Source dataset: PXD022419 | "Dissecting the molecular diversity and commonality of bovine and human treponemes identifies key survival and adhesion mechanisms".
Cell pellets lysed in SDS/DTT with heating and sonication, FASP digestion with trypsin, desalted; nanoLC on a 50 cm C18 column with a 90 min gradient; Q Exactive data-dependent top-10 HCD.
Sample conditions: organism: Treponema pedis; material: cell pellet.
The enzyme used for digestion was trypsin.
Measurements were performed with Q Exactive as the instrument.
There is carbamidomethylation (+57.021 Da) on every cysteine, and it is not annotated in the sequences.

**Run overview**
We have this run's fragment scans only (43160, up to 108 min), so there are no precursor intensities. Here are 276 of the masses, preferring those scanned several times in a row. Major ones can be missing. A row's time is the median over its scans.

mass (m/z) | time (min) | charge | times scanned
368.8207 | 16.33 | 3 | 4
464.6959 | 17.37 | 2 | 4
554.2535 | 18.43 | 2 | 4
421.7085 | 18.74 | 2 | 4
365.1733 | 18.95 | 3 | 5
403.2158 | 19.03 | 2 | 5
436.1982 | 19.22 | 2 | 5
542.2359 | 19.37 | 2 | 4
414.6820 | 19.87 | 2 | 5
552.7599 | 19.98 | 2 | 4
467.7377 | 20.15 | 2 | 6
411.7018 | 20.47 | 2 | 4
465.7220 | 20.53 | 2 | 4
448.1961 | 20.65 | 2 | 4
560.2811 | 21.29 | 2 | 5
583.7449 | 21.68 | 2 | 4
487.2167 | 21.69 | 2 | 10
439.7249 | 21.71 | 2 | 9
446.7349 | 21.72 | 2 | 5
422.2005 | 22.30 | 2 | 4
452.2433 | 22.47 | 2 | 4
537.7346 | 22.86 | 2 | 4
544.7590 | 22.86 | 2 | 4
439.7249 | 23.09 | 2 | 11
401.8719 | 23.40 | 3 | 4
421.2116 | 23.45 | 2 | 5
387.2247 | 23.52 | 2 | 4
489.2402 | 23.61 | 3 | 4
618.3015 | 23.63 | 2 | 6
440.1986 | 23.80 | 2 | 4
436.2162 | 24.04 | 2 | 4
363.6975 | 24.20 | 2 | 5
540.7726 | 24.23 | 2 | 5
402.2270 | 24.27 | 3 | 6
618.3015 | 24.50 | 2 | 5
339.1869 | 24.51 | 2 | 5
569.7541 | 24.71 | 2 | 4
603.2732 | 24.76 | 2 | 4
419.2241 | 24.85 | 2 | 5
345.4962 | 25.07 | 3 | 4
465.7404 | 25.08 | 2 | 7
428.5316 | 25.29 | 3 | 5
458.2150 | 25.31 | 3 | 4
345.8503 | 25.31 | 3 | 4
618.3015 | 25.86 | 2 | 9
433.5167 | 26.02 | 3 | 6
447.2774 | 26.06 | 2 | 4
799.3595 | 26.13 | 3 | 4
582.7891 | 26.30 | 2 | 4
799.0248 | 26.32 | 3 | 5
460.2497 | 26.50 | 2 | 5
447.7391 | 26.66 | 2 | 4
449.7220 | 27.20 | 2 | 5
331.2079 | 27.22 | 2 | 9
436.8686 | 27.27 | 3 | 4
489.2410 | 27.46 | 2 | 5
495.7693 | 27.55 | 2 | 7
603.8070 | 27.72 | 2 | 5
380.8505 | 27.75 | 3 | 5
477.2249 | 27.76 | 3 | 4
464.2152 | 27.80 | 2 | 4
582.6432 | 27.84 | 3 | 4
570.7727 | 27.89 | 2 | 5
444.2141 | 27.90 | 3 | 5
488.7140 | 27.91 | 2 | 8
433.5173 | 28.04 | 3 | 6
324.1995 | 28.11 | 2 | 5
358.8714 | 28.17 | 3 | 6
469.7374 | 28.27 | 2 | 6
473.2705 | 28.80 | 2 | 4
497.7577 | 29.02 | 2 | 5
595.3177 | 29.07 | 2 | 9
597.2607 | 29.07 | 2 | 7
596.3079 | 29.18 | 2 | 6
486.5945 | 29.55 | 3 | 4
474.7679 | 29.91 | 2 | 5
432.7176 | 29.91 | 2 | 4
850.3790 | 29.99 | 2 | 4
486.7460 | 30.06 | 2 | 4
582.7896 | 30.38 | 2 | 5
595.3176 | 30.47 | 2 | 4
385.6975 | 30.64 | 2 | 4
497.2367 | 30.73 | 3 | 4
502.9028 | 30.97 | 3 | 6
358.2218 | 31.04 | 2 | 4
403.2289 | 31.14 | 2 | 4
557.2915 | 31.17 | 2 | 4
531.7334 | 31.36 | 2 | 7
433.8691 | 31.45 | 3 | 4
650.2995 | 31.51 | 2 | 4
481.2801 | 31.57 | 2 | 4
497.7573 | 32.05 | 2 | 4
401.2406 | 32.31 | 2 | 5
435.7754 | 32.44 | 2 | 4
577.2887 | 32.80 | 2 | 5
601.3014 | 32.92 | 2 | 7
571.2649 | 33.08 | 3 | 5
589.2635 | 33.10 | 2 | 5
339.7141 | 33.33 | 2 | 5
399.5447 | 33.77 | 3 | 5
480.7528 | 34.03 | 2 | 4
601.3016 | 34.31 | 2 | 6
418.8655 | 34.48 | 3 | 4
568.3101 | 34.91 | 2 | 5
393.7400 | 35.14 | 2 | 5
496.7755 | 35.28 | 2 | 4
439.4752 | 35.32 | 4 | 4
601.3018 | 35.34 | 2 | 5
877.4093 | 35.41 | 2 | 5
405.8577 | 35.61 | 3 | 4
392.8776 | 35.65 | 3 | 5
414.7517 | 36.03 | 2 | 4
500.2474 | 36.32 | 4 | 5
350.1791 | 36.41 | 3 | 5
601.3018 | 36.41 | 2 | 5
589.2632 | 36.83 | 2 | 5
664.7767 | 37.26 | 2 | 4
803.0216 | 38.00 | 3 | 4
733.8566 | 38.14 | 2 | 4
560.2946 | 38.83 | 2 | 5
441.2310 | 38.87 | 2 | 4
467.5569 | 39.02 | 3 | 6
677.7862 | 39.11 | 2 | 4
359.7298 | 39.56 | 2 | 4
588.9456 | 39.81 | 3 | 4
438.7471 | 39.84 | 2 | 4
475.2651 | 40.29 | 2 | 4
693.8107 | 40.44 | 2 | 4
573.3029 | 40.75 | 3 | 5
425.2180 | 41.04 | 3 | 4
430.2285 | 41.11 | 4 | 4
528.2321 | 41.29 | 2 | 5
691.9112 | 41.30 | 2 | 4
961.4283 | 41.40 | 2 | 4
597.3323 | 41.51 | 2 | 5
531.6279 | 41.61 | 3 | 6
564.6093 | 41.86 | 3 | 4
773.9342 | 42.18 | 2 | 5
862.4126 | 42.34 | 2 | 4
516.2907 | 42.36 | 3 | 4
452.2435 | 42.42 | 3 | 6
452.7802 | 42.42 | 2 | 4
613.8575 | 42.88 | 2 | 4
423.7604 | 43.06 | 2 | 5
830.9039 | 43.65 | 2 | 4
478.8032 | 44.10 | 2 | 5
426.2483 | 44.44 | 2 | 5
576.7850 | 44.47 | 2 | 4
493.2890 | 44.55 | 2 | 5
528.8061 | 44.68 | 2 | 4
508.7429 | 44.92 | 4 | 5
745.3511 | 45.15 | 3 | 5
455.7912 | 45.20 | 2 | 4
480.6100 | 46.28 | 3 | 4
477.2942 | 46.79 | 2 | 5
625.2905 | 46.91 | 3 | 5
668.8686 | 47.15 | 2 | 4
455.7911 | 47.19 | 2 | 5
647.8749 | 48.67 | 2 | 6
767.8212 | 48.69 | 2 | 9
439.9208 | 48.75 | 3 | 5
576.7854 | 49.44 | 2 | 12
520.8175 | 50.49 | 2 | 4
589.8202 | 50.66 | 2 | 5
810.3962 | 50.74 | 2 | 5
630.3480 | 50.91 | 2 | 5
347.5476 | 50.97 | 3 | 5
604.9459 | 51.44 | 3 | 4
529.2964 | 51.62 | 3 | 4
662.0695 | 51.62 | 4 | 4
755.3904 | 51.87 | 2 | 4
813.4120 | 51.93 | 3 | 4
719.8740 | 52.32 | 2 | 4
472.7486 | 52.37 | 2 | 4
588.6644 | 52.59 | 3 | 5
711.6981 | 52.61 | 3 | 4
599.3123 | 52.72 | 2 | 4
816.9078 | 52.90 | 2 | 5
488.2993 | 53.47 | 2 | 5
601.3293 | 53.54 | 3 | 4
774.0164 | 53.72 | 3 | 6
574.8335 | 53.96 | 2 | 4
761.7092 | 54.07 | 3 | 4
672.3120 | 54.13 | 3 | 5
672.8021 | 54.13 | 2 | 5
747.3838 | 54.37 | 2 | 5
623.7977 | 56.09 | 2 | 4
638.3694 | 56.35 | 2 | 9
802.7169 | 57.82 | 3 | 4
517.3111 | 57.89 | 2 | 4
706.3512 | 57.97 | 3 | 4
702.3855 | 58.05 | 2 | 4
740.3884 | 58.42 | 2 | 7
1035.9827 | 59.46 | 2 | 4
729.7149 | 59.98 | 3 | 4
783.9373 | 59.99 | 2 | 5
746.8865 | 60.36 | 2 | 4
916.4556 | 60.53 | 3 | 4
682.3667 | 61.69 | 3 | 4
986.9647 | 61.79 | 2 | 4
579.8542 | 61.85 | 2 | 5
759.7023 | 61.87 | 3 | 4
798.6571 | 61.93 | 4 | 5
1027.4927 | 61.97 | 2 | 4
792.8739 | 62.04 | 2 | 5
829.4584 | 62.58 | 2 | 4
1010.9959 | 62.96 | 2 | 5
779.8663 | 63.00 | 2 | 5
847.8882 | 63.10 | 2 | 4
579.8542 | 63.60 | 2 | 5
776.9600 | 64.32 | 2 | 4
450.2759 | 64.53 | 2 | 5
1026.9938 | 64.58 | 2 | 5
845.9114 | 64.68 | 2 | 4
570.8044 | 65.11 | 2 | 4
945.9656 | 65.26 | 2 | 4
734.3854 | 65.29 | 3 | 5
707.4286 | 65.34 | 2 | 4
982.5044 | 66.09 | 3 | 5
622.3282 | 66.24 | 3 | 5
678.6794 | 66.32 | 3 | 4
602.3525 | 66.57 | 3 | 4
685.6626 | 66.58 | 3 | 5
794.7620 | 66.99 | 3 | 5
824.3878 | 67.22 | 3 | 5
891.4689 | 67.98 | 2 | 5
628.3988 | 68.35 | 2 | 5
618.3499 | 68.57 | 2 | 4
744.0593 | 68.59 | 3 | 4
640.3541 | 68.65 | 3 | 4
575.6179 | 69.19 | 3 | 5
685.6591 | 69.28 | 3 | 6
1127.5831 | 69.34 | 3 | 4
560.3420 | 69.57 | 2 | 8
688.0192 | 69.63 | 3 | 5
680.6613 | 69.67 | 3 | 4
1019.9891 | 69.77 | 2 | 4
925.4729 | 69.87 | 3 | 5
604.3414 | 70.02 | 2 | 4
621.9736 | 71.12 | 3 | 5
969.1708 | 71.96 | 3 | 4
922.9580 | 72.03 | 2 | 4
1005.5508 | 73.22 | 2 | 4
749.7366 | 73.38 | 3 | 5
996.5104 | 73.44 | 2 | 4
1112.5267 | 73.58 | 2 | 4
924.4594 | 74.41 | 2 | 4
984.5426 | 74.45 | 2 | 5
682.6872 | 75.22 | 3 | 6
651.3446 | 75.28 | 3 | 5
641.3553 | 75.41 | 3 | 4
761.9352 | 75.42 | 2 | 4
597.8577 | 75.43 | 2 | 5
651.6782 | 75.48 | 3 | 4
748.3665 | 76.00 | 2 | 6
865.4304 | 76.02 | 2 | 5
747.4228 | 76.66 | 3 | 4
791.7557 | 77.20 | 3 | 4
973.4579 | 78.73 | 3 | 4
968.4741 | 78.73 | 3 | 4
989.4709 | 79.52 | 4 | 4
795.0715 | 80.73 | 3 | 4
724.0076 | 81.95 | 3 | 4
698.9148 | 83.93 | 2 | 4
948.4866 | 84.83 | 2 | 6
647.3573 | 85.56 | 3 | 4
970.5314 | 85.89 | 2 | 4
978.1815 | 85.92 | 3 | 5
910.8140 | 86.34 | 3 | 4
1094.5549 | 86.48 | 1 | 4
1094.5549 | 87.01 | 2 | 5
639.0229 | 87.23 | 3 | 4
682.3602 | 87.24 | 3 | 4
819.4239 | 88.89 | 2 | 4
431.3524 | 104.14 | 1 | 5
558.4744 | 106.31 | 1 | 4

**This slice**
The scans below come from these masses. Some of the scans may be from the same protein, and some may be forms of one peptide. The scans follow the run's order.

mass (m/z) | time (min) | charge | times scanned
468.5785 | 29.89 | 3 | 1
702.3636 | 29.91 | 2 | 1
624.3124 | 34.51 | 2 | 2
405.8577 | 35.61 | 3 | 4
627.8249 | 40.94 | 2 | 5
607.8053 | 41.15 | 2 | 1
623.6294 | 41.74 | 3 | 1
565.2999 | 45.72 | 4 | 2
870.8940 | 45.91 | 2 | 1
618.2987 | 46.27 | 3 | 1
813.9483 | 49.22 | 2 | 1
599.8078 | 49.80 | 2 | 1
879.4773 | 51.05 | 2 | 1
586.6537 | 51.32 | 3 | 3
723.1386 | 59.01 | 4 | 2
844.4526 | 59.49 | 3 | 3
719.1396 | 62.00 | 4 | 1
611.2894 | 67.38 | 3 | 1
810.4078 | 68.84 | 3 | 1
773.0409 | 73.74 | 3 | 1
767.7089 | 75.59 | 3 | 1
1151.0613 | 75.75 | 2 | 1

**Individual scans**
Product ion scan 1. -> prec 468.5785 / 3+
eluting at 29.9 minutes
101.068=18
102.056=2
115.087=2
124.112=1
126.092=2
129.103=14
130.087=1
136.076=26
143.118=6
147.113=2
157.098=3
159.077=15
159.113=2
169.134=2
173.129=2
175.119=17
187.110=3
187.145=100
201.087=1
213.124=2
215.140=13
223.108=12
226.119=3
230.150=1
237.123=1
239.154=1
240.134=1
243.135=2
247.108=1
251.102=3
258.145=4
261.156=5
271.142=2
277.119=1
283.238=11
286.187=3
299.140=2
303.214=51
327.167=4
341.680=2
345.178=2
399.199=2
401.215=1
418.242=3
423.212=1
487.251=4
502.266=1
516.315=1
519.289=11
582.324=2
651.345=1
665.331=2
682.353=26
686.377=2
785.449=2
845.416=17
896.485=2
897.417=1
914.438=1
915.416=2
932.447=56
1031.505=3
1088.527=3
Proposed peptides: {"TITGVSYYTDKR": "confident, 99%"}
Protein: Peptidase S9 prolyl oligopeptidase active sitedomain-containing protein (TPE_2272, S6A4T1, Treponema pedis)
Assignments:
m/z 175.119: y1
m/z 303.214: y2
m/z 418.242: y3
m/z 519.289: y4
m/z 682.353: y5
m/z 341.680: y5(2+)
m/z 845.416: y6
m/z 423.212: y6(2+)
m/z 932.447: y7
m/z 215.140: b2
m/z 286.187: y2-NH3
m/z 401.215: y3-NH3
m/z 502.266: y4-NH3
m/z 665.331: y5-NH3
m/z 914.438: y7-H2O
m/z 915.416: y7-NH3
m/z 187.145: a2
m/z 129.103: GV-CO internal
m/z 157.098: GV internal
m/z 159.077: TG internal
m/z 159.113: VS-CO internal
m/z 187.110: VS internal
m/z 223.108: SY-CO internal
m/z 240.134: TGV-H2O internal
m/z 251.102: SY internal
m/z 258.145: TGV internal
m/z 327.167: TDK-H2O internal
m/z 345.178: TDK internal
m/z 136.076: Imm-Y

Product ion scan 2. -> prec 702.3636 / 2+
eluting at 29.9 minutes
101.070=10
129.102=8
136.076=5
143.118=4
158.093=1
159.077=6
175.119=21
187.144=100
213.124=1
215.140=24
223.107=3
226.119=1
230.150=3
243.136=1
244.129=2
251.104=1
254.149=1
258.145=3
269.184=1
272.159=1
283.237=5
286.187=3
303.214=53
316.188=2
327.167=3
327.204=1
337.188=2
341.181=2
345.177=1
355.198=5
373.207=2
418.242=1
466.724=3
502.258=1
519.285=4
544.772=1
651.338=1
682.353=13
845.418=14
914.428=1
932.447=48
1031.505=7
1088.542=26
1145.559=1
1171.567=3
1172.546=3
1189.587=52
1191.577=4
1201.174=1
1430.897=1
Same neutral mass as scan 1, in a different charge state and at about the same time. The peaks in common include that scan's b2, y1, y2, y3, y4, y5, y6 and y7.
Proposed peptides: {"TITGVSYYTDKR": "confident, 99%"}
Protein: Peptidase S9 prolyl oligopeptidase active sitedomain-containing protein (TPE_2272, S6A4T1, Treponema pedis)
Assignments:
m/z 175.119: y1
m/z 303.214: y2
m/z 418.242: y3
m/z 519.285: y4
m/z 682.353: y5
m/z 845.418: y6
m/z 932.447: y7
m/z 466.724: y7(2+)
m/z 1031.505: y8
m/z 1088.542: y9
m/z 544.772: y9(2+)
m/z 1189.587: y10
m/z 215.140: b2
m/z 316.188: b3
m/z 373.207: b4
m/z 158.093: y1-NH3
m/z 286.187: y2-NH3
m/z 502.258: y4-NH3
m/z 914.428: y7-H2O
m/z 1171.567: y10-H2O
m/z 1172.546: y10-NH3
m/z 355.198: b4-H2O
m/z 187.144: a2
m/z 159.077: TG internal
m/z 223.107: SY-CO internal
m/z 244.129: DK internal
m/z 251.104: SY internal
m/z 254.149: ITG-H2O internal
m/z 258.145: TGV internal
m/z 272.159: ITG internal
m/z 327.167: TDK-H2O internal
m/z 345.177: TDK internal
m/z 136.076: Imm-Y

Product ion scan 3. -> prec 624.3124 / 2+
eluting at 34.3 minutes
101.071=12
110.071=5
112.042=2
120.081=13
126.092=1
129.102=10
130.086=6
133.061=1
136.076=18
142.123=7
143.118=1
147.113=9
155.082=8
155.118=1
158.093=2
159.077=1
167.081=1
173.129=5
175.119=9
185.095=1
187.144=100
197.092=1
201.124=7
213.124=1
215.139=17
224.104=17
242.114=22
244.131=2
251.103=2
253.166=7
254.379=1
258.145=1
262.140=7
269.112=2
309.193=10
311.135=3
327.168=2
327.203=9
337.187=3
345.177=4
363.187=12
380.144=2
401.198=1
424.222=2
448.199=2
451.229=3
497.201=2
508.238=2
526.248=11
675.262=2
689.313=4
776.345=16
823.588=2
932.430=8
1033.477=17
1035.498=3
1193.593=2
Compared with scan 2, the neutral mass is about 156.10 Da lighter. Recurring here: scan 2's b2. Shifted by that mass: that scan's y2 to 147.113 (y1 here), y3 to 262.140 (y2 here), y4 to 363.187 (y3 here), y5 to 526.248 (y4 here), y6 to 689.313 (y5 here).
Proposed peptides: {"TITGVSYYTDK": "confident, 99%"}
Protein: Peptidase S9 prolyl oligopeptidase active sitedomain-containing protein (TPE_2272, S6A4T1, Treponema pedis)
Assignments:
m/z 147.113: y1
m/z 262.140: y2
m/z 363.187: y3
m/z 526.248: y4
m/z 689.313: y5
m/z 776.345: y6
m/z 932.430: y8
m/z 1033.477: y9
m/z 215.139: b2
m/z 129.102: y1-H2O
m/z 130.086: y1-NH3
m/z 244.131: y2-H2O
m/z 345.177: y3-H2O
m/z 508.238: y4-H2O
m/z 187.144: a2
m/z 159.077: TG internal
m/z 251.103: SY internal
m/z 258.145: TGV internal
m/z 380.144: YTD internal
m/z 136.076: Imm-Y

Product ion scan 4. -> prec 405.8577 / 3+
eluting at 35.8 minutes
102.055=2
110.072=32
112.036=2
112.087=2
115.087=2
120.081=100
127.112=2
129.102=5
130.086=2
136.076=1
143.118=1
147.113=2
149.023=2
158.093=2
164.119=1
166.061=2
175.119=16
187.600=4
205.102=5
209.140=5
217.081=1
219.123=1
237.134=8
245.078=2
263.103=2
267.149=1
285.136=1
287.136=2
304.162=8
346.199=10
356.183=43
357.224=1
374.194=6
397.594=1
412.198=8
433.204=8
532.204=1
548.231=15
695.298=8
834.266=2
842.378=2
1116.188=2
Proposed peptides: {"HVHFFDEER": "confident, 99%"}
Protein: Peptidase S9 prolyl oligopeptidase active sitedomain-containing protein (TPE_2272, S6A4T1, Treponema pedis)
Assignments:
m/z 175.119: y1
m/z 304.162: y2
m/z 433.204: y3
m/z 548.231: y4
m/z 695.298: y5
m/z 237.134: b2
m/z 374.194: b3
m/z 187.600: b3(2+)
m/z 158.093: y1-NH3
m/z 287.136: y2-NH3
m/z 219.123: b2-H2O
m/z 356.183: b3-H2O
m/z 209.140: a2
m/z 346.199: a3
m/z 217.081: DE-CO internal
m/z 245.078: DE internal
m/z 263.103: FD internal
m/z 285.136: HF internal
m/z 102.055: Imm-E
m/z 110.072: Imm-H
m/z 112.087: Imm-R-NH3
m/z 120.081: Imm-F

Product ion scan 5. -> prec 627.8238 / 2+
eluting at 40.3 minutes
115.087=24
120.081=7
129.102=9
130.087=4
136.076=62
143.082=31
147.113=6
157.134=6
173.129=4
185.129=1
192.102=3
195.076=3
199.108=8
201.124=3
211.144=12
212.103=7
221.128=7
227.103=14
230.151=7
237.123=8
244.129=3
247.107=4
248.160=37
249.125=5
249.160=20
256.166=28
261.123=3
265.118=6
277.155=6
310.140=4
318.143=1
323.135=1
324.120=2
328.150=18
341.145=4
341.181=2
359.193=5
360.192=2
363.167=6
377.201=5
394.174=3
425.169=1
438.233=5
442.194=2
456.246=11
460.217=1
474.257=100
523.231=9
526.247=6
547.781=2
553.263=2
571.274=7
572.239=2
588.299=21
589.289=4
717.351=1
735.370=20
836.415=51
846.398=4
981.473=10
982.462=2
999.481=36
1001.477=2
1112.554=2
Proposed peptides: {"AALYTFNPETK": "confident, 99%"}
Protein: Peptidase S9 prolyl oligopeptidase active sitedomain-containing protein (TPE_2272, S6A4T1, Treponema pedis)
Assignments:
m/z 147.113: y1
m/z 248.160: y2
m/z 377.201: y3
m/z 474.257: y4
m/z 588.299: y5
m/z 735.370: y6
m/z 836.415: y7
m/z 999.481: y8
m/z 1112.554: y9
m/z 143.082: b2
m/z 256.166: b3
m/z 129.102: y1-H2O
m/z 130.087: y1-NH3
m/z 230.151: y2-H2O
m/z 359.193: y3-H2O
m/z 456.246: y4-H2O
m/z 571.274: y5-NH3
m/z 717.351: y6-H2O
m/z 981.473: y8-H2O
m/z 982.462: y8-NH3
m/z 547.781: y9-H2O(2+)
m/z 115.087: a2
m/z 157.134: AL-CO internal
m/z 185.129: AL internal
m/z 199.108: PE-CO internal
m/z 212.103: NP internal
m/z 221.128: TF-CO internal
m/z 227.103: PE internal
m/z 237.123: YT-CO internal
m/z 247.107: YT-H2O internal
m/z 249.125: TF internal
m/z 249.160: LY-CO internal
m/z 265.118: YT internal
m/z 277.155: LY internal
m/z 310.140: PET-H2O internal
m/z 323.135: NPE-H2O internal
m/z 328.150: PET internal
m/z 341.145: NPE internal
m/z 363.167: TFN internal
m/z 442.194: NPET internal
m/z 460.217: TFNP internal
m/z 120.081: Imm-F
m/z 136.076: Imm-Y

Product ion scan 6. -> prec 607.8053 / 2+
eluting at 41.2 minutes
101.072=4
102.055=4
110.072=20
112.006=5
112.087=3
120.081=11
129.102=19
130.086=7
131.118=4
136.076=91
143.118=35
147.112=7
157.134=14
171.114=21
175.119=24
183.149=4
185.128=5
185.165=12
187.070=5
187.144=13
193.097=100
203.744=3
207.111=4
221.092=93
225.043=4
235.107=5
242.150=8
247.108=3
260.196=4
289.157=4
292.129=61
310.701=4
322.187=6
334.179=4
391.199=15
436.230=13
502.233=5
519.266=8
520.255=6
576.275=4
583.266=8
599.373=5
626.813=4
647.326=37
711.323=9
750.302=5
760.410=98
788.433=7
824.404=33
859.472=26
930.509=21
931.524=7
Proposed peptides: {"GYAVLQM(ox)NFR": "confident, 99%"}
Protein: Peptidase S9 prolyl oligopeptidase active sitedomain-containing protein (TPE_2272, S6A4T1, Treponema pedis)
Assignments:
m/z 175.119: y1
m/z 322.187: y2
m/z 436.230: y3
m/z 583.266: y4
m/z 711.323: y5
m/z 824.404: y6
m/z 221.092: b2
m/z 292.129: b3
m/z 391.199: b4
m/z 519.266: y4-CH4SO
m/z 647.326: y5-CH4SO
m/z 760.410: y6-CH4SO
m/z 930.509: y8-CH4SO
m/z 193.097: a2
m/z 143.118: AV-CO internal
m/z 171.114: AV internal
m/z 207.111: YA-CO internal
m/z 235.107: YA internal
m/z 242.150: LQ internal
m/z 334.179: YAV internal
m/z 101.072: Imm-Q
m/z 112.087: Imm-R-NH3
m/z 120.081: Imm-F
m/z 136.076: Imm-Y

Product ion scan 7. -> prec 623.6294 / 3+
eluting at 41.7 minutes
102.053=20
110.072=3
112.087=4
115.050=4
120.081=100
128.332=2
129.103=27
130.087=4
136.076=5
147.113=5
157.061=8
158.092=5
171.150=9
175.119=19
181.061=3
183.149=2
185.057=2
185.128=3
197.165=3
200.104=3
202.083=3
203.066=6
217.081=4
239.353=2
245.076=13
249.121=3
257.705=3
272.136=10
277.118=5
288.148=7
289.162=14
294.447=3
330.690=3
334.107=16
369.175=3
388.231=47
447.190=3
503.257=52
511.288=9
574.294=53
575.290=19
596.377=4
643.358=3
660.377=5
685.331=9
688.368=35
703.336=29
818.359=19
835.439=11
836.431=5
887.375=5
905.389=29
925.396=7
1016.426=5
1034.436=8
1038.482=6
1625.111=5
Proposed peptides: {"KLGEM(ox)IFESDEADVNR": "confident, 99%"}
Protein: Peptidase S9 prolyl oligopeptidase active sitedomain-containing protein (TPE_2272, S6A4T1, Treponema pedis)
Assignments:
m/z 175.119: y1
m/z 289.162: y2
m/z 388.231: y3
m/z 503.257: y4
m/z 574.294: y5
m/z 703.336: y6
m/z 818.359: y7
m/z 905.389: y8
m/z 1034.436: y9
m/z 575.290: b5
m/z 288.148: b5(2+)
m/z 688.368: b6
m/z 835.439: b7
m/z 158.092: y1-NH3
m/z 272.136: y2-NH3
m/z 685.331: y6-H2O
m/z 1016.426: y9-H2O
m/z 511.288: b5-CH4SO
m/z 660.377: a6
m/z 185.057: SD-H2O internal
m/z 203.066: SD internal
m/z 217.081: ES internal
m/z 245.076: DE internal
m/z 249.121: FE-CO internal
m/z 277.118: FE internal
m/z 334.107: GEM(ox) internal
m/z 447.190: LGEM(ox) internal
m/z 112.087: Imm-R-NH3
m/z 120.081: Imm-F

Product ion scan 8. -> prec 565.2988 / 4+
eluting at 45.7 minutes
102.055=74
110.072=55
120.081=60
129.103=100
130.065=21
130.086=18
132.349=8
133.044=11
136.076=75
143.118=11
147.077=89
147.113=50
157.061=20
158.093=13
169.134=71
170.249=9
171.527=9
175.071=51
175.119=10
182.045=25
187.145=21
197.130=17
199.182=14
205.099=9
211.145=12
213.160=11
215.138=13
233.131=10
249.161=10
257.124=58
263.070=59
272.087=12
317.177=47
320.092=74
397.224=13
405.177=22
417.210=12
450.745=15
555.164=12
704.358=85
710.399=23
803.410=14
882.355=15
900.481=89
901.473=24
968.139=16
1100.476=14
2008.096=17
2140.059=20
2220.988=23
Proposed peptides: {"SSDGLTIHGYLTLPVGKENEK": "fairly confident, 90%"}
Protein: Peptidase S9 prolyl oligopeptidase active sitedomain-containing protein (TPE_2272, S6A4T1, Treponema pedis)
Assignments:
m/z 147.113: y1
m/z 704.358: y6
m/z 900.481: y8
m/z 450.745: y8(2+)
m/z 175.071: b2
m/z 129.103: y1-H2O
m/z 130.086: y1-NH3
m/z 157.061: b2-H2O
m/z 272.087: b3-H2O
m/z 147.077: a2
m/z 102.055: Imm-E
m/z 110.072: Imm-H
m/z 136.076: Imm-Y

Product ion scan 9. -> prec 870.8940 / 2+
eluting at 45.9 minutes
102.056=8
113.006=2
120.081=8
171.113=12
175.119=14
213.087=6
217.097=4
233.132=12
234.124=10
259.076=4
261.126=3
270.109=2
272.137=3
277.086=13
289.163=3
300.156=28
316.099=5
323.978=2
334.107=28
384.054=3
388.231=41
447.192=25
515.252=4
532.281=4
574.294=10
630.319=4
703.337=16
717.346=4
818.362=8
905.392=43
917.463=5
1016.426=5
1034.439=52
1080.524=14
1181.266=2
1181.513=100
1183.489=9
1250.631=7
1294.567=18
Against scan 7, the neutral mass is about 128.09 Da lighter. Shared peaks include that scan's y1, y2, y3, y5, y6, y7, y8 and y9. Shifted by that mass: scan 7's b5 to 447.192 (b4 here).
Proposed peptides: {"LGEM(ox)IFESDEADVNR": "confident, 99%"}
Protein: Peptidase S9 prolyl oligopeptidase active sitedomain-containing protein (TPE_2272, S6A4T1, Treponema pedis)
Assignments:
m/z 175.119: y1
m/z 289.163: y2
m/z 388.231: y3
m/z 574.294: y5
m/z 703.337: y6
m/z 818.362: y7
m/z 905.392: y8
m/z 1034.439: y9
m/z 1181.513: y10
m/z 171.113: b2
m/z 300.156: b3
m/z 447.192: b4
m/z 272.137: y2-NH3
m/z 1016.426: y9-H2O
m/z 233.132: M(ox)I-CO internal
m/z 259.076: EM(ox)-H2O internal
m/z 261.126: M(ox)I internal
m/z 277.086: EM(ox) internal
m/z 316.099: GEM(ox)-H2O internal
m/z 334.107: GEM(ox) internal
m/z 102.056: Imm-E
m/z 120.081: Imm-F

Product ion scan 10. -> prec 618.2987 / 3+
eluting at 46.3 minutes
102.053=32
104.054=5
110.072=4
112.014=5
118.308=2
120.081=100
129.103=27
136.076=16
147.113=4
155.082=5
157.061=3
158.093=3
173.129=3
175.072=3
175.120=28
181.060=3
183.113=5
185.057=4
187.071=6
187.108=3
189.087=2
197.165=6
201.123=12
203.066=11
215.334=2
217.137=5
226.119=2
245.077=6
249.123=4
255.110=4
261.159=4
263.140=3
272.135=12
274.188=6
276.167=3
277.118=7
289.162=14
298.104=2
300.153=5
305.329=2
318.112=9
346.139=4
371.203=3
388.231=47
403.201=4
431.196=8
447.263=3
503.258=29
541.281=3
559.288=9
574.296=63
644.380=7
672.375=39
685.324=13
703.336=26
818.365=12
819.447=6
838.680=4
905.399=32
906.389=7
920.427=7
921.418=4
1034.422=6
Compared with scan 7, this peptide measures about 15.99 Da lighter. Recurring here: that scan's y1, y2, y3, y4, y5, y6, y7 and y8. Moved by the same mass: that scan's b5 to 559.288, b6 to 672.375, b7 to 819.447.
Proposed peptides: {"KLGEMIFESDEADVNR": "confident, 99%"}
Protein: Peptidase S9 prolyl oligopeptidase active sitedomain-containing protein (TPE_2272, S6A4T1, Treponema pedis)
Assignments:
m/z 175.120: y1
m/z 289.162: y2
m/z 388.231: y3
m/z 503.258: y4
m/z 574.296: y5
m/z 703.336: y6
m/z 818.365: y7
m/z 905.399: y8
m/z 559.288: b5
m/z 672.375: b6
m/z 819.447: b7
m/z 158.093: y1-NH3
m/z 272.135: y2-NH3
m/z 371.203: y3-NH3
m/z 685.324: y6-H2O
m/z 541.281: b5-H2O
m/z 644.380: a6
m/z 175.072: SD-CO internal
m/z 185.057: SD-H2O internal
m/z 187.071: GE internal
m/z 203.066: SD internal
m/z 245.077: DE internal
m/z 249.123: FE-CO internal
m/z 261.159: IF internal
m/z 277.118: FE internal
m/z 300.153: LGE internal
m/z 318.112: GEM internal
m/z 431.196: LGEM internal
m/z 104.054: Imm-M
m/z 120.081: Imm-F

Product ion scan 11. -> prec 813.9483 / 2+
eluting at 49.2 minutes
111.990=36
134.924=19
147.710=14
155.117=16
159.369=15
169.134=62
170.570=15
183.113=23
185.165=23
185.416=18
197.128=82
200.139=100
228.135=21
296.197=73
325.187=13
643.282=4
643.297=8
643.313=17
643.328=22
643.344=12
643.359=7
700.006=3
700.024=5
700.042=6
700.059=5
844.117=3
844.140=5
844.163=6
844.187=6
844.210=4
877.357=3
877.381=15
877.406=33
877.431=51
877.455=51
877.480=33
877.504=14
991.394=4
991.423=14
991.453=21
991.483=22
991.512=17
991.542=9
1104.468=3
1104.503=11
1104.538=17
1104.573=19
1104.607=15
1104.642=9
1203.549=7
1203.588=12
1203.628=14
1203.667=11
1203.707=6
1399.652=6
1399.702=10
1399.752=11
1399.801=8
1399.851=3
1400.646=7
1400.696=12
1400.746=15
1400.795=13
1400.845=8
Proposed peptides: {"NLPVVINPHGGPWAR": "confident, 99%"}
Protein: Peptidase S9 prolyl oligopeptidase active sitedomain-containing protein (TPE_2272, S6A4T1, Treponema pedis)
Assignments:
m/z 643.328: y6
m/z 877.431: y8
m/z 991.483: y9
m/z 1104.573: y10
m/z 1203.628: y11
m/z 1399.752: y13
m/z 228.135: b2
m/z 325.187: b3
m/z 643.344: y12-NH3(2+)
m/z 200.139: a2
m/z 296.197: PVV internal

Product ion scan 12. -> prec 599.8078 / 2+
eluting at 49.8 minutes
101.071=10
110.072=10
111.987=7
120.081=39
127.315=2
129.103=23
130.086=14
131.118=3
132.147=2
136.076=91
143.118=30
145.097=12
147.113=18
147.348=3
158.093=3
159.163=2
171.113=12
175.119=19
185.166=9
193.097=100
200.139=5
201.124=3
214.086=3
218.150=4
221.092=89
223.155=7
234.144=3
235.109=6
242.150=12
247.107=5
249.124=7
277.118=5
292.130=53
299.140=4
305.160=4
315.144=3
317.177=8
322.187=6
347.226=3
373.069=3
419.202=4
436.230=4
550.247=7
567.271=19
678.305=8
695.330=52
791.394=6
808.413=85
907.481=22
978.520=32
Relative to scan 6, the neutral mass is about 15.99 Da lighter. Shared peaks include scan 6's b2, b3, y1, y2 and y3. Moved by the same mass: that scan's y4 to 567.271, y5 to 695.330, y6 to 808.413.
Proposed peptides: {"GYAVLQMNFR": "confident, 99%"}
Protein: Peptidase S9 prolyl oligopeptidase active sitedomain-containing protein (TPE_2272, S6A4T1, Treponema pedis)
Assignments:
m/z 175.119: y1
m/z 322.187: y2
m/z 436.230: y3
m/z 567.271: y4
m/z 695.330: y5
m/z 808.413: y6
m/z 907.481: y7
m/z 978.520: y8
m/z 221.092: b2
m/z 292.130: b3
m/z 158.093: y1-NH3
m/z 305.160: y2-NH3
m/z 419.202: y3-NH3
m/z 550.247: y4-NH3
m/z 678.305: y5-NH3
m/z 791.394: y6-NH3
m/z 193.097: a2
m/z 143.118: AV-CO internal
m/z 171.113: AV internal
m/z 235.109: YA internal
m/z 242.150: LQ internal
m/z 101.071: Imm-Q
m/z 120.081: Imm-F
m/z 136.076: Imm-Y

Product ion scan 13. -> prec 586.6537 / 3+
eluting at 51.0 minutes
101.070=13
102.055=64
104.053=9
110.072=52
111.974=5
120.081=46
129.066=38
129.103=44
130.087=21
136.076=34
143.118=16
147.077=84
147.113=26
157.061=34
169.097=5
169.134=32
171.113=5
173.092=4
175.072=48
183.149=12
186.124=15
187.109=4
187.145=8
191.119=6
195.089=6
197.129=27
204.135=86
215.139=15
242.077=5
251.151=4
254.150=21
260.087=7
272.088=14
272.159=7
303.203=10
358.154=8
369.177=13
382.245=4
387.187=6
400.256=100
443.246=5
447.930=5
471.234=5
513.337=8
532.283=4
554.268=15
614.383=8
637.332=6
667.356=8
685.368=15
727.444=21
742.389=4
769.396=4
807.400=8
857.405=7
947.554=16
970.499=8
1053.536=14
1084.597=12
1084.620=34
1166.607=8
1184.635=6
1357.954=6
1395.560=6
Compared with scan 8, this peptide measures about 500.23 Da lighter. The peaks in common include scan 8's b2 and y1. Moved by the same mass: that scan's y6 to 204.135 (y2 here), y8 to 400.256 (y4 here).
Proposed peptides: {"SSDGLTIHGYLTLPVGK": "confident, 99%"}
Protein: Peptidase S9 prolyl oligopeptidase active sitedomain-containing protein (TPE_2272, S6A4T1, Treponema pedis)
Assignments:
m/z 147.113: y1
m/z 204.135: y2
m/z 303.203: y3
m/z 400.256: y4
m/z 513.337: y5
m/z 614.383: y6
m/z 947.554: y9
m/z 1084.620: y10
m/z 175.072: b2
m/z 129.103: y1-H2O
m/z 130.087: y1-NH3
m/z 186.124: y2-H2O
m/z 187.109: y2-NH3
m/z 382.245: y4-H2O
m/z 157.061: b2-H2O
m/z 272.088: b3-H2O
m/z 147.077: a2
m/z 143.118: GL-CO internal
m/z 169.134: PV-CO internal
m/z 171.113: GL internal
m/z 187.145: LT-CO internal
m/z 195.089: HG internal
m/z 197.129: PV internal
m/z 215.139: LT internal
m/z 242.077: SDG-H2O internal
m/z 251.151: IH internal
m/z 254.150: PVG internal
m/z 260.087: SDG internal
m/z 272.159: GLT internal
m/z 358.154: HGY internal
m/z 387.187: DGLT internal
m/z 471.234: IHGY internal
m/z 110.072: Imm-H
m/z 136.076: Imm-Y

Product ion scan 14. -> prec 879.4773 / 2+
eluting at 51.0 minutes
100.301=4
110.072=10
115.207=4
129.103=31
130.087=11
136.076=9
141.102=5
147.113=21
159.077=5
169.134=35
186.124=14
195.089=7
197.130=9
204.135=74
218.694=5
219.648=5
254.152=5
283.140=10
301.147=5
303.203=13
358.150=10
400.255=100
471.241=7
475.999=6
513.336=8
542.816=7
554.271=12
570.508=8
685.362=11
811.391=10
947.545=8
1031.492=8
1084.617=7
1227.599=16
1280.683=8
The same neutral mass as scan 13, at another charge and at about the same time. The peaks in common include scan 13's y1, y2, y3, y4, y5, y9 and y10.
Proposed peptides: {"SSDGLTIHGYLTLPVGK": "confident, 99%"}
Protein: Peptidase S9 prolyl oligopeptidase active sitedomain-containing protein (TPE_2272, S6A4T1, Treponema pedis)
Assignments:
m/z 147.113: y1
m/z 204.135: y2
m/z 303.203: y3
m/z 400.255: y4
m/z 513.336: y5
m/z 947.545: y9
m/z 1084.617: y10
m/z 542.816: y10(2+)
m/z 811.391: b8
m/z 1031.492: b10
m/z 129.103: y1-H2O
m/z 130.087: y1-NH3
m/z 186.124: y2-H2O
m/z 1227.599: b12-H2O
m/z 169.134: PV-CO internal
m/z 195.089: HG internal
m/z 197.130: PV internal
m/z 254.152: PVG internal
m/z 358.150: HGY internal
m/z 110.072: Imm-H
m/z 136.076: Imm-Y

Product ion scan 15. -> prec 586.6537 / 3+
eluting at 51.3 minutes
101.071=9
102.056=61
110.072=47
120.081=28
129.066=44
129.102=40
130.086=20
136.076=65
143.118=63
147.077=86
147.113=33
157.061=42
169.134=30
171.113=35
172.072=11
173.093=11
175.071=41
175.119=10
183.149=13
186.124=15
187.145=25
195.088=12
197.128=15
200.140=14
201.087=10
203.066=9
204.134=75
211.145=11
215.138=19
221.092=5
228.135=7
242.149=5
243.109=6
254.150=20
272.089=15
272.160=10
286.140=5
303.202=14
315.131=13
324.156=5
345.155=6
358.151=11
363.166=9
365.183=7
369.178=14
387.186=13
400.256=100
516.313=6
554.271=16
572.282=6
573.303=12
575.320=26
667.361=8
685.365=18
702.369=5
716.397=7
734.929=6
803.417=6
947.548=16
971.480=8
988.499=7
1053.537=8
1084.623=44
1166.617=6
The same precursor as scan 13 and at about the same time. The peaks in common include scan 13's b2, y1, y2, y3, y4, y9 and y10.
Proposed peptides: {"SSDGLTIHGYLTLPVGK": "confident, 99%"}
Protein: Peptidase S9 prolyl oligopeptidase active sitedomain-containing protein (TPE_2272, S6A4T1, Treponema pedis)
Assignments:
m/z 147.113: y1
m/z 204.134: y2
m/z 303.202: y3
m/z 400.256: y4
m/z 947.548: y9
m/z 1084.623: y10
m/z 734.929: y14(2+)
m/z 175.071: b2
m/z 129.102: y1-H2O
m/z 130.086: y1-NH3
m/z 186.124: y2-H2O
m/z 157.061: b2-H2O
m/z 272.089: b3-H2O
m/z 147.077: a2
m/z 143.118: GL-CO internal
m/z 169.134: PV-CO internal
m/z 171.113: GL internal
m/z 183.149: LP-CO internal
m/z 187.145: LT-CO internal
m/z 195.088: HG internal
m/z 197.128: PV internal
m/z 203.066: SD internal
m/z 211.145: LP internal
m/z 215.138: LT internal
m/z 221.092: GY internal
m/z 254.150: PVG internal
m/z 272.160: GLT internal
m/z 286.140: DGL internal
m/z 358.151: HGY internal
m/z 387.186: DGLT internal
m/z 110.072: Imm-H
m/z 136.076: Imm-Y

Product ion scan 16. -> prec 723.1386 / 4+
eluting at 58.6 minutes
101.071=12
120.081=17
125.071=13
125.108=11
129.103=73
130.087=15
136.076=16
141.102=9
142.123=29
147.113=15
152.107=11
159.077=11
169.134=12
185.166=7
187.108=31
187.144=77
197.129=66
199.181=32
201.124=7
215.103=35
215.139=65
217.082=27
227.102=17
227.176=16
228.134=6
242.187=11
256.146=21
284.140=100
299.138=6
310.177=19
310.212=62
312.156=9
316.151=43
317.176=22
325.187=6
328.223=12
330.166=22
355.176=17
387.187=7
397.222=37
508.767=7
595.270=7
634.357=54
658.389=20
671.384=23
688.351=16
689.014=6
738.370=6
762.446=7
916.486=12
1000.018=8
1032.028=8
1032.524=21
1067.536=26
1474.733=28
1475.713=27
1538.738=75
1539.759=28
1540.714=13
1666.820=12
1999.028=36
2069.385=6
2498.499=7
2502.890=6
Proposed peptides: {"LTLLTDVAPWIKPENM(ox)ASMKPVQYK": "tentative, 55%", "LTLLTDVAPWIKPENMASM(ox)KPVQYK": "doubtful, 35%"}
Protein: Peptidase S9 prolyl oligopeptidase active sitedomain-containing protein (TPE_2272, S6A4T1, Treponema pedis)
Assignments for the first candidate:
m/z 147.113: y1
m/z 310.177: y2
m/z 634.357: y5
m/z 762.446: y6
m/z 1538.738: y13
m/z 1666.820: y14
m/z 1032.028: y17(2+)
m/z 688.351: y17(3+)
m/z 215.139: b2
m/z 328.223: b3
m/z 129.103: y1-H2O
m/z 130.087: y1-NH3
m/z 1474.733: y13-CH4SO
m/z 197.129: b2-H2O
m/z 310.212: b3-H2O
m/z 187.144: a2
m/z 312.156: LTD-H2O internal
m/z 316.151: TDV internal
m/z 325.187: PVQ internal
m/z 330.166: LTD internal
m/z 355.176: APW internal
m/z 387.187: TDVA internal
m/z 397.222: PWI internal
m/z 101.071: Imm-Q
m/z 136.076: Imm-Y

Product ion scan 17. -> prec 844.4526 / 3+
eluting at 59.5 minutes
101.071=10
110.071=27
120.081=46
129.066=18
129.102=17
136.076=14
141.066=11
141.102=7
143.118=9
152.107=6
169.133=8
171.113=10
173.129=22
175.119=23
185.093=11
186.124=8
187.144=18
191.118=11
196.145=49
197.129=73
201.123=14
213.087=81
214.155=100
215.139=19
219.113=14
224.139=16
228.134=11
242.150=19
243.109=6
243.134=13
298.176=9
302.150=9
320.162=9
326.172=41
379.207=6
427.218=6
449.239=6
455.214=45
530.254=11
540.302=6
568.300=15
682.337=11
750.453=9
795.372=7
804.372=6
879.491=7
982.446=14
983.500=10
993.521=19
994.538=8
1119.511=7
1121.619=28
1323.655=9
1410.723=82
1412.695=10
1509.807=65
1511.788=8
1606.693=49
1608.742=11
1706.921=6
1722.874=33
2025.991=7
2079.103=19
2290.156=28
Proposed peptides: {"QLPDIEINVVSSDKNETTFIIR": "fairly confident, 90%"}
Protein: Peptidase S9 prolyl oligopeptidase active sitedomain-containing protein (TPE_2272, S6A4T1, Treponema pedis)
Assignments:
m/z 175.119: y1
m/z 750.453: y6
m/z 879.491: y7
m/z 993.521: y8
m/z 1509.807: y13
m/z 1722.874: y15
m/z 2290.156: y20
m/z 242.150: b2
m/z 1121.619: b10
m/z 1410.723: b13
m/z 224.139: b2-H2O
m/z 983.500: b18-H2O(2+)
m/z 101.071: a1
m/z 214.155: a2
m/z 326.172: LPD internal
m/z 455.214: PDIE internal
m/z 568.300: PDIEI internal
m/z 682.337: PDIEIN internal
m/z 120.081: Imm-F
Likely co-fragmented peptide: FATLAVSLGDAETLIQHPASMTHSTYTPEER, 4+, precursor 844.17. Ions: b2 219.113, b3 320.162, y4 530.254, y8 982.446, y9 1119.511

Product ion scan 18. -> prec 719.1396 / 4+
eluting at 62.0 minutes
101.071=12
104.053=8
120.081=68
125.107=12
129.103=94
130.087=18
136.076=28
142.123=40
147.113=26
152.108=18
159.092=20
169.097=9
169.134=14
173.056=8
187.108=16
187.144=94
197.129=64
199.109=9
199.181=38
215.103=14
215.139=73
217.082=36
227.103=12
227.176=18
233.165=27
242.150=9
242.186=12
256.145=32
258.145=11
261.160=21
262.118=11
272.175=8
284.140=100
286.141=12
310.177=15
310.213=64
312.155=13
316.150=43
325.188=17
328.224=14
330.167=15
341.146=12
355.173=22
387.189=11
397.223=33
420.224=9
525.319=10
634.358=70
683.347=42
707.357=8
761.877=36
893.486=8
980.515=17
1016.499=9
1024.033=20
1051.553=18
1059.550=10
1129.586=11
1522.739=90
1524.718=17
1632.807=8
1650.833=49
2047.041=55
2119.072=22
Proposed peptides: {"LTLLTDVAPWIKPENMASMKPVQYK": "confident, 99%"}
Protein: Peptidase S9 prolyl oligopeptidase active sitedomain-containing protein (TPE_2272, S6A4T1, Treponema pedis)
Assignments:
m/z 147.113: y1
m/z 310.177: y2
m/z 634.358: y5
m/z 893.486: y7
m/z 980.515: y8
m/z 1051.553: y9
m/z 1522.739: y13
m/z 761.877: y13(2+)
m/z 1650.833: y14
m/z 2047.041: y17
m/z 1024.033: y17(2+)
m/z 1059.550: y18(2+)
m/z 215.139: b2
m/z 328.224: b3
m/z 129.103: y1-H2O
m/z 130.087: y1-NH3
m/z 420.224: y3-H2O
m/z 1632.807: y14-H2O
m/z 197.129: b2-H2O
m/z 310.213: b3-H2O
m/z 187.144: a2
m/z 169.097: AP internal
m/z 187.108: DV-CO internal
m/z 199.109: PE-CO internal
m/z 199.181: LL-CO internal
m/z 215.103: DV internal
m/z 217.082: TD internal
m/z 227.103: PE internal
m/z 227.176: LL internal
m/z 242.186: IK internal
m/z 256.145: PW-CO internal
m/z 284.140: PW internal
m/z 286.141: DVA internal
m/z 312.155: LTD-H2O internal
m/z 316.150: TDV internal
m/z 325.188: PVQ internal
m/z 330.167: LTD internal
m/z 341.146: PEN internal
m/z 387.189: TDVA internal
m/z 397.223: PWI internal
m/z 525.319: PWIK internal
m/z 101.071: Imm-Q
m/z 104.053: Imm-M
m/z 136.076: Imm-Y
m/z 159.092: Imm-W

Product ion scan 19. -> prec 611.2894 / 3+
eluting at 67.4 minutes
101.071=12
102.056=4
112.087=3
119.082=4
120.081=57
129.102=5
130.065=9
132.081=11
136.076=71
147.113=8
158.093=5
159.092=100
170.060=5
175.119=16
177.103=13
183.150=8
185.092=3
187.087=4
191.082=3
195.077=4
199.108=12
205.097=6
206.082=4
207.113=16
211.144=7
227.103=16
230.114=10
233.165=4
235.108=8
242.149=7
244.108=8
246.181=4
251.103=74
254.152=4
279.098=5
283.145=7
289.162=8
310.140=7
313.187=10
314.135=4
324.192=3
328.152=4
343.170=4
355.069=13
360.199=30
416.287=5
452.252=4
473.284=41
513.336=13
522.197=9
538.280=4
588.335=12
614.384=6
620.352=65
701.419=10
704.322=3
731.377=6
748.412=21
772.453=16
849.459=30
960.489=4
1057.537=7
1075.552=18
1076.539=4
Proposed peptides: {"DYWGFSPETQFLANR via the M+1 peak": "confident, 99%"}
Protein: Peptidase S9 prolyl oligopeptidase active sitedomain-containing protein (TPE_2272, S6A4T1, Treponema pedis)
Assignments:
m/z 175.119: y1
m/z 289.162: y2
m/z 360.199: y3
m/z 473.284: y4
m/z 620.352: y5
m/z 748.412: y6
m/z 849.459: y7
m/z 1075.552: y9
m/z 538.280: y9(2+)
m/z 279.098: b2
m/z 522.197: b4
m/z 158.093: y1-NH3
m/z 343.170: y3-NH3
m/z 731.377: y6-NH3
m/z 960.489: y8-H2O
m/z 1057.537: y9-H2O
m/z 251.103: a2
m/z 177.103: GF-CO internal
m/z 185.092: SP internal
m/z 199.108: PE-CO internal
m/z 205.097: GF internal
m/z 207.113: FS-CO internal
m/z 227.103: PE internal
m/z 230.114: TQ internal
m/z 235.108: FS internal
m/z 244.108: WG internal
m/z 310.140: PET-H2O internal
m/z 314.135: SPE internal
m/z 328.152: PET internal
m/z 101.071: Imm-Q
m/z 102.056: Imm-E
m/z 112.087: Imm-R-NH3
m/z 120.081: Imm-F
m/z 136.076: Imm-Y
m/z 159.092: Imm-W

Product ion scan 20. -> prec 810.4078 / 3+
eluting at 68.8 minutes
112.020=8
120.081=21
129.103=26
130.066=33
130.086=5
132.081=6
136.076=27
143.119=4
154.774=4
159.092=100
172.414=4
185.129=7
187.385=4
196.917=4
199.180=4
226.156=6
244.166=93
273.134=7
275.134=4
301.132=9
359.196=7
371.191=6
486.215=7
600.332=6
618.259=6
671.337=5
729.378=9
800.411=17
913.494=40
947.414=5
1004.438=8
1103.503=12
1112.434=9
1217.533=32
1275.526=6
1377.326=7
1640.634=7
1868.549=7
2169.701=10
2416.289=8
Proposed peptides: {"KMQDDITDGVNWLIAEGIADPK": "confident, 99%"}
Protein: Peptidase S9 prolyl oligopeptidase active sitedomain-containing protein (TPE_2272, S6A4T1, Treponema pedis)
Assignments:
m/z 244.166: y2
m/z 359.196: y3
m/z 600.332: y6
m/z 729.378: y7
m/z 800.411: y8
m/z 913.494: y9
m/z 618.259: b5
m/z 947.414: b8
m/z 1004.438: b9
m/z 1103.503: b10
m/z 1217.533: b11
m/z 129.103: y1-H2O
m/z 130.086: y1-NH3
m/z 226.156: y2-H2O
m/z 185.129: IA internal
m/z 273.134: NW-CO internal
m/z 301.132: NW internal
m/z 371.191: IAEG internal
m/z 159.092: Imm-W

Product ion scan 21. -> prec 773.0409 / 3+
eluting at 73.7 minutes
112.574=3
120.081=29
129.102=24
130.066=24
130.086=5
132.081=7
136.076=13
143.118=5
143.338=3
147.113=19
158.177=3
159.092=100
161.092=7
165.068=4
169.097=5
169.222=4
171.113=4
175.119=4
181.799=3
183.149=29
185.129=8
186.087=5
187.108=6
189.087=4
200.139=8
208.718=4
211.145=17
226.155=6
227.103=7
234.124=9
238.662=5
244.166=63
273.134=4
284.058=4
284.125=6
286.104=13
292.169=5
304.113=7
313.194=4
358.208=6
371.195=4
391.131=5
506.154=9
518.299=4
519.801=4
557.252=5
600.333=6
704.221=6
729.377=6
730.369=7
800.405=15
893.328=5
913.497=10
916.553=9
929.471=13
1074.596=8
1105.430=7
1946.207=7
Relative to scan 20, the neutral mass is about 112.10 Da lighter. Recurring here: scan 20's y2, y6, y7, y8 and y9. Moved by the same mass: that scan's b5 to 506.154 (b4 here), b11 to 1105.430 (b10 here).
Proposed peptides: {"M(ox)QDDITDGVNWLIAEGIADPK": "fairly confident, 90%"}
Protein: Peptidase S9 prolyl oligopeptidase active sitedomain-containing protein (TPE_2272, S6A4T1, Treponema pedis)
Assignments:
m/z 147.113: y1
m/z 244.166: y2
m/z 600.333: y6
m/z 729.377: y7
m/z 800.405: y8
m/z 913.497: y9
m/z 391.131: b3
m/z 506.154: b4
m/z 1105.430: b10
m/z 129.102: y1-H2O
m/z 130.086: y1-NH3
m/z 226.155: y2-H2O
m/z 284.125: ADP internal
m/z 159.092: Imm-W

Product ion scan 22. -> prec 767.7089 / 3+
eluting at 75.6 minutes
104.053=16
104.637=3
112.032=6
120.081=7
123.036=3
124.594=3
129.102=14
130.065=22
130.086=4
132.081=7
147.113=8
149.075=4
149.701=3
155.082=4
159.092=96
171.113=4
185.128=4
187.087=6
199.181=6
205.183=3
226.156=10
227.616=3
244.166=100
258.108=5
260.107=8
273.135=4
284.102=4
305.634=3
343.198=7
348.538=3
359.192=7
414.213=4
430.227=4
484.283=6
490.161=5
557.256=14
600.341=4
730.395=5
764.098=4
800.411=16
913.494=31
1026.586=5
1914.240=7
Relative to scan 21, this peptide measures about 16.00 Da lighter. Shared peaks include that scan's y1, y2, y6, y8 and y9. Shifted by that mass: that scan's b4 to 490.161.
Proposed peptides: {"MQDDITDGVNWLIAEGIADPK": "confident, 99%"}
Protein: Peptidase S9 prolyl oligopeptidase active sitedomain-containing protein (TPE_2272, S6A4T1, Treponema pedis)
Assignments:
m/z 147.113: y1
m/z 244.166: y2
m/z 359.192: y3
m/z 430.227: y4
m/z 600.341: y6
m/z 800.411: y8
m/z 913.494: y9
m/z 1026.586: y10
m/z 260.107: b2
m/z 490.161: b4
m/z 129.102: y1-H2O
m/z 130.086: y1-NH3
m/z 226.156: y2-H2O
m/z 171.113: GI internal
m/z 185.128: IA internal
m/z 258.108: AEG internal
m/z 414.213: NWL internal
m/z 104.053: Imm-M
m/z 159.092: Imm-W

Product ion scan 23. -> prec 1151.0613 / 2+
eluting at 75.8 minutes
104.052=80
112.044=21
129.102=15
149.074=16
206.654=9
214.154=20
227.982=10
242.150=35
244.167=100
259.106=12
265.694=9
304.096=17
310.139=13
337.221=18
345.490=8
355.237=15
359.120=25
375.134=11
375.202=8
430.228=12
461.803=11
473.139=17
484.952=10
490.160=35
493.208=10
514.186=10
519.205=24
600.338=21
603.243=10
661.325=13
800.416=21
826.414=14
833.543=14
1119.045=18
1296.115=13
Same neutral mass as scan 22, in a different charge state and at about the same time. Shared peaks include that scan's b4, y2, y4, y6 and y8.
Proposed peptides: {"MQDDITDGVNWLIAEGIADPK": "fairly confident, 90%"}
Protein: Peptidase S9 prolyl oligopeptidase active sitedomain-containing protein (TPE_2272, S6A4T1, Treponema pedis)
Assignments:
m/z 244.167: y2
m/z 430.228: y4
m/z 600.338: y6
m/z 800.416: y8
m/z 375.134: b3
m/z 490.160: b4
m/z 603.243: b5
m/z 129.102: y1-H2O
m/z 473.139: b4-NH3
m/z 242.150: GIA internal
m/z 359.120: QDD internal
m/z 104.052: Imm-M

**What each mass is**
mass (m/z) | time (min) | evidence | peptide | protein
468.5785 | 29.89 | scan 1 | TITGVSYYTDKR | Peptidase S9 prolyl oligopeptidase active sitedomain-containing protein (S6A4T1)
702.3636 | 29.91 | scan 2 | TITGVSYYTDKR | Peptidase S9 prolyl oligopeptidase active sitedomain-containing protein (S6A4T1)
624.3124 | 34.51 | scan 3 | TITGVSYYTDK | Peptidase S9 prolyl oligopeptidase active sitedomain-containing protein (S6A4T1)
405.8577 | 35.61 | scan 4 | HVHFFDEER | Peptidase S9 prolyl oligopeptidase active sitedomain-containing protein (S6A4T1)
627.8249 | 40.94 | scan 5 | AALYTFNPETK | Peptidase S9 prolyl oligopeptidase active sitedomain-containing protein (S6A4T1)
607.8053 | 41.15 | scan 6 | GYAVLQM(ox)NFR | Peptidase S9 prolyl oligopeptidase active sitedomain-containing protein (S6A4T1)
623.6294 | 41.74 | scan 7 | KLGEM(ox)IFESDEADVNR | Peptidase S9 prolyl oligopeptidase active sitedomain-containing protein (S6A4T1)
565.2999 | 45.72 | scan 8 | SSDGLTIHGYLTLPVGKENEK | Peptidase S9 prolyl oligopeptidase active sitedomain-containing protein (S6A4T1)
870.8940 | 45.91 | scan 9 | LGEM(ox)IFESDEADVNR | Peptidase S9 prolyl oligopeptidase active sitedomain-containing protein (S6A4T1)
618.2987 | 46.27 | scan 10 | KLGEMIFESDEADVNR | Peptidase S9 prolyl oligopeptidase active sitedomain-containing protein (S6A4T1)
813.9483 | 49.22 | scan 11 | NLPVVINPHGGPWAR | Peptidase S9 prolyl oligopeptidase active sitedomain-containing protein (S6A4T1)
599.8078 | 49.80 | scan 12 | GYAVLQMNFR | Peptidase S9 prolyl oligopeptidase active sitedomain-containing protein (S6A4T1)
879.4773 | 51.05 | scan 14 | SSDGLTIHGYLTLPVGK | Peptidase S9 prolyl oligopeptidase active sitedomain-containing protein (S6A4T1)
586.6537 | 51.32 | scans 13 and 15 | SSDGLTIHGYLTLPVGK | Peptidase S9 prolyl oligopeptidase active sitedomain-containing protein (S6A4T1)
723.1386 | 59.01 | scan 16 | LTLLTDVAPWIKPENM(ox)ASMKPVQYK (site uncertain) | Peptidase S9 prolyl oligopeptidase active sitedomain-containing protein (S6A4T1)
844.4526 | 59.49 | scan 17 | QLPDIEINVVSSDKNETTFIIR | Peptidase S9 prolyl oligopeptidase active sitedomain-containing protein (S6A4T1)
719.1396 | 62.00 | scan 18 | LTLLTDVAPWIKPENMASMKPVQYK | Peptidase S9 prolyl oligopeptidase active sitedomain-containing protein (S6A4T1)
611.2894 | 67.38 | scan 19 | DYWGFSPETQFLANR via the M+1 peak | Peptidase S9 prolyl oligopeptidase active sitedomain-containing protein (S6A4T1)
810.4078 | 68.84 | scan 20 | KMQDDITDGVNWLIAEGIADPK | Peptidase S9 prolyl oligopeptidase active sitedomain-containing protein (S6A4T1)
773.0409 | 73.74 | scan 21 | M(ox)QDDITDGVNWLIAEGIADPK | Peptidase S9 prolyl oligopeptidase active sitedomain-containing protein (S6A4T1)
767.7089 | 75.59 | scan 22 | MQDDITDGVNWLIAEGIADPK | Peptidase S9 prolyl oligopeptidase active sitedomain-containing protein (S6A4T1)
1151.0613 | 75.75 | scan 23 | MQDDITDGVNWLIAEGIADPK | Peptidase S9 prolyl oligopeptidase active sitedomain-containing protein (S6A4T1)

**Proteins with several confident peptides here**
- Scans 1, 2, 3, 4, 5, 6, 7, 8, 9, 10, 11, 12, 13, 14, 15, 16, 17, 18, 19, 20, 21, 22 and 23: 15 peptides of Peptidase S9 prolyl oligopeptidase active sitedomain-containing protein (TPE_2272, S6A4T1, Treponema pedis). These scans cover residues 252-278, 287-307, 317-338, 358-443 and 463-484 of its 634 residues.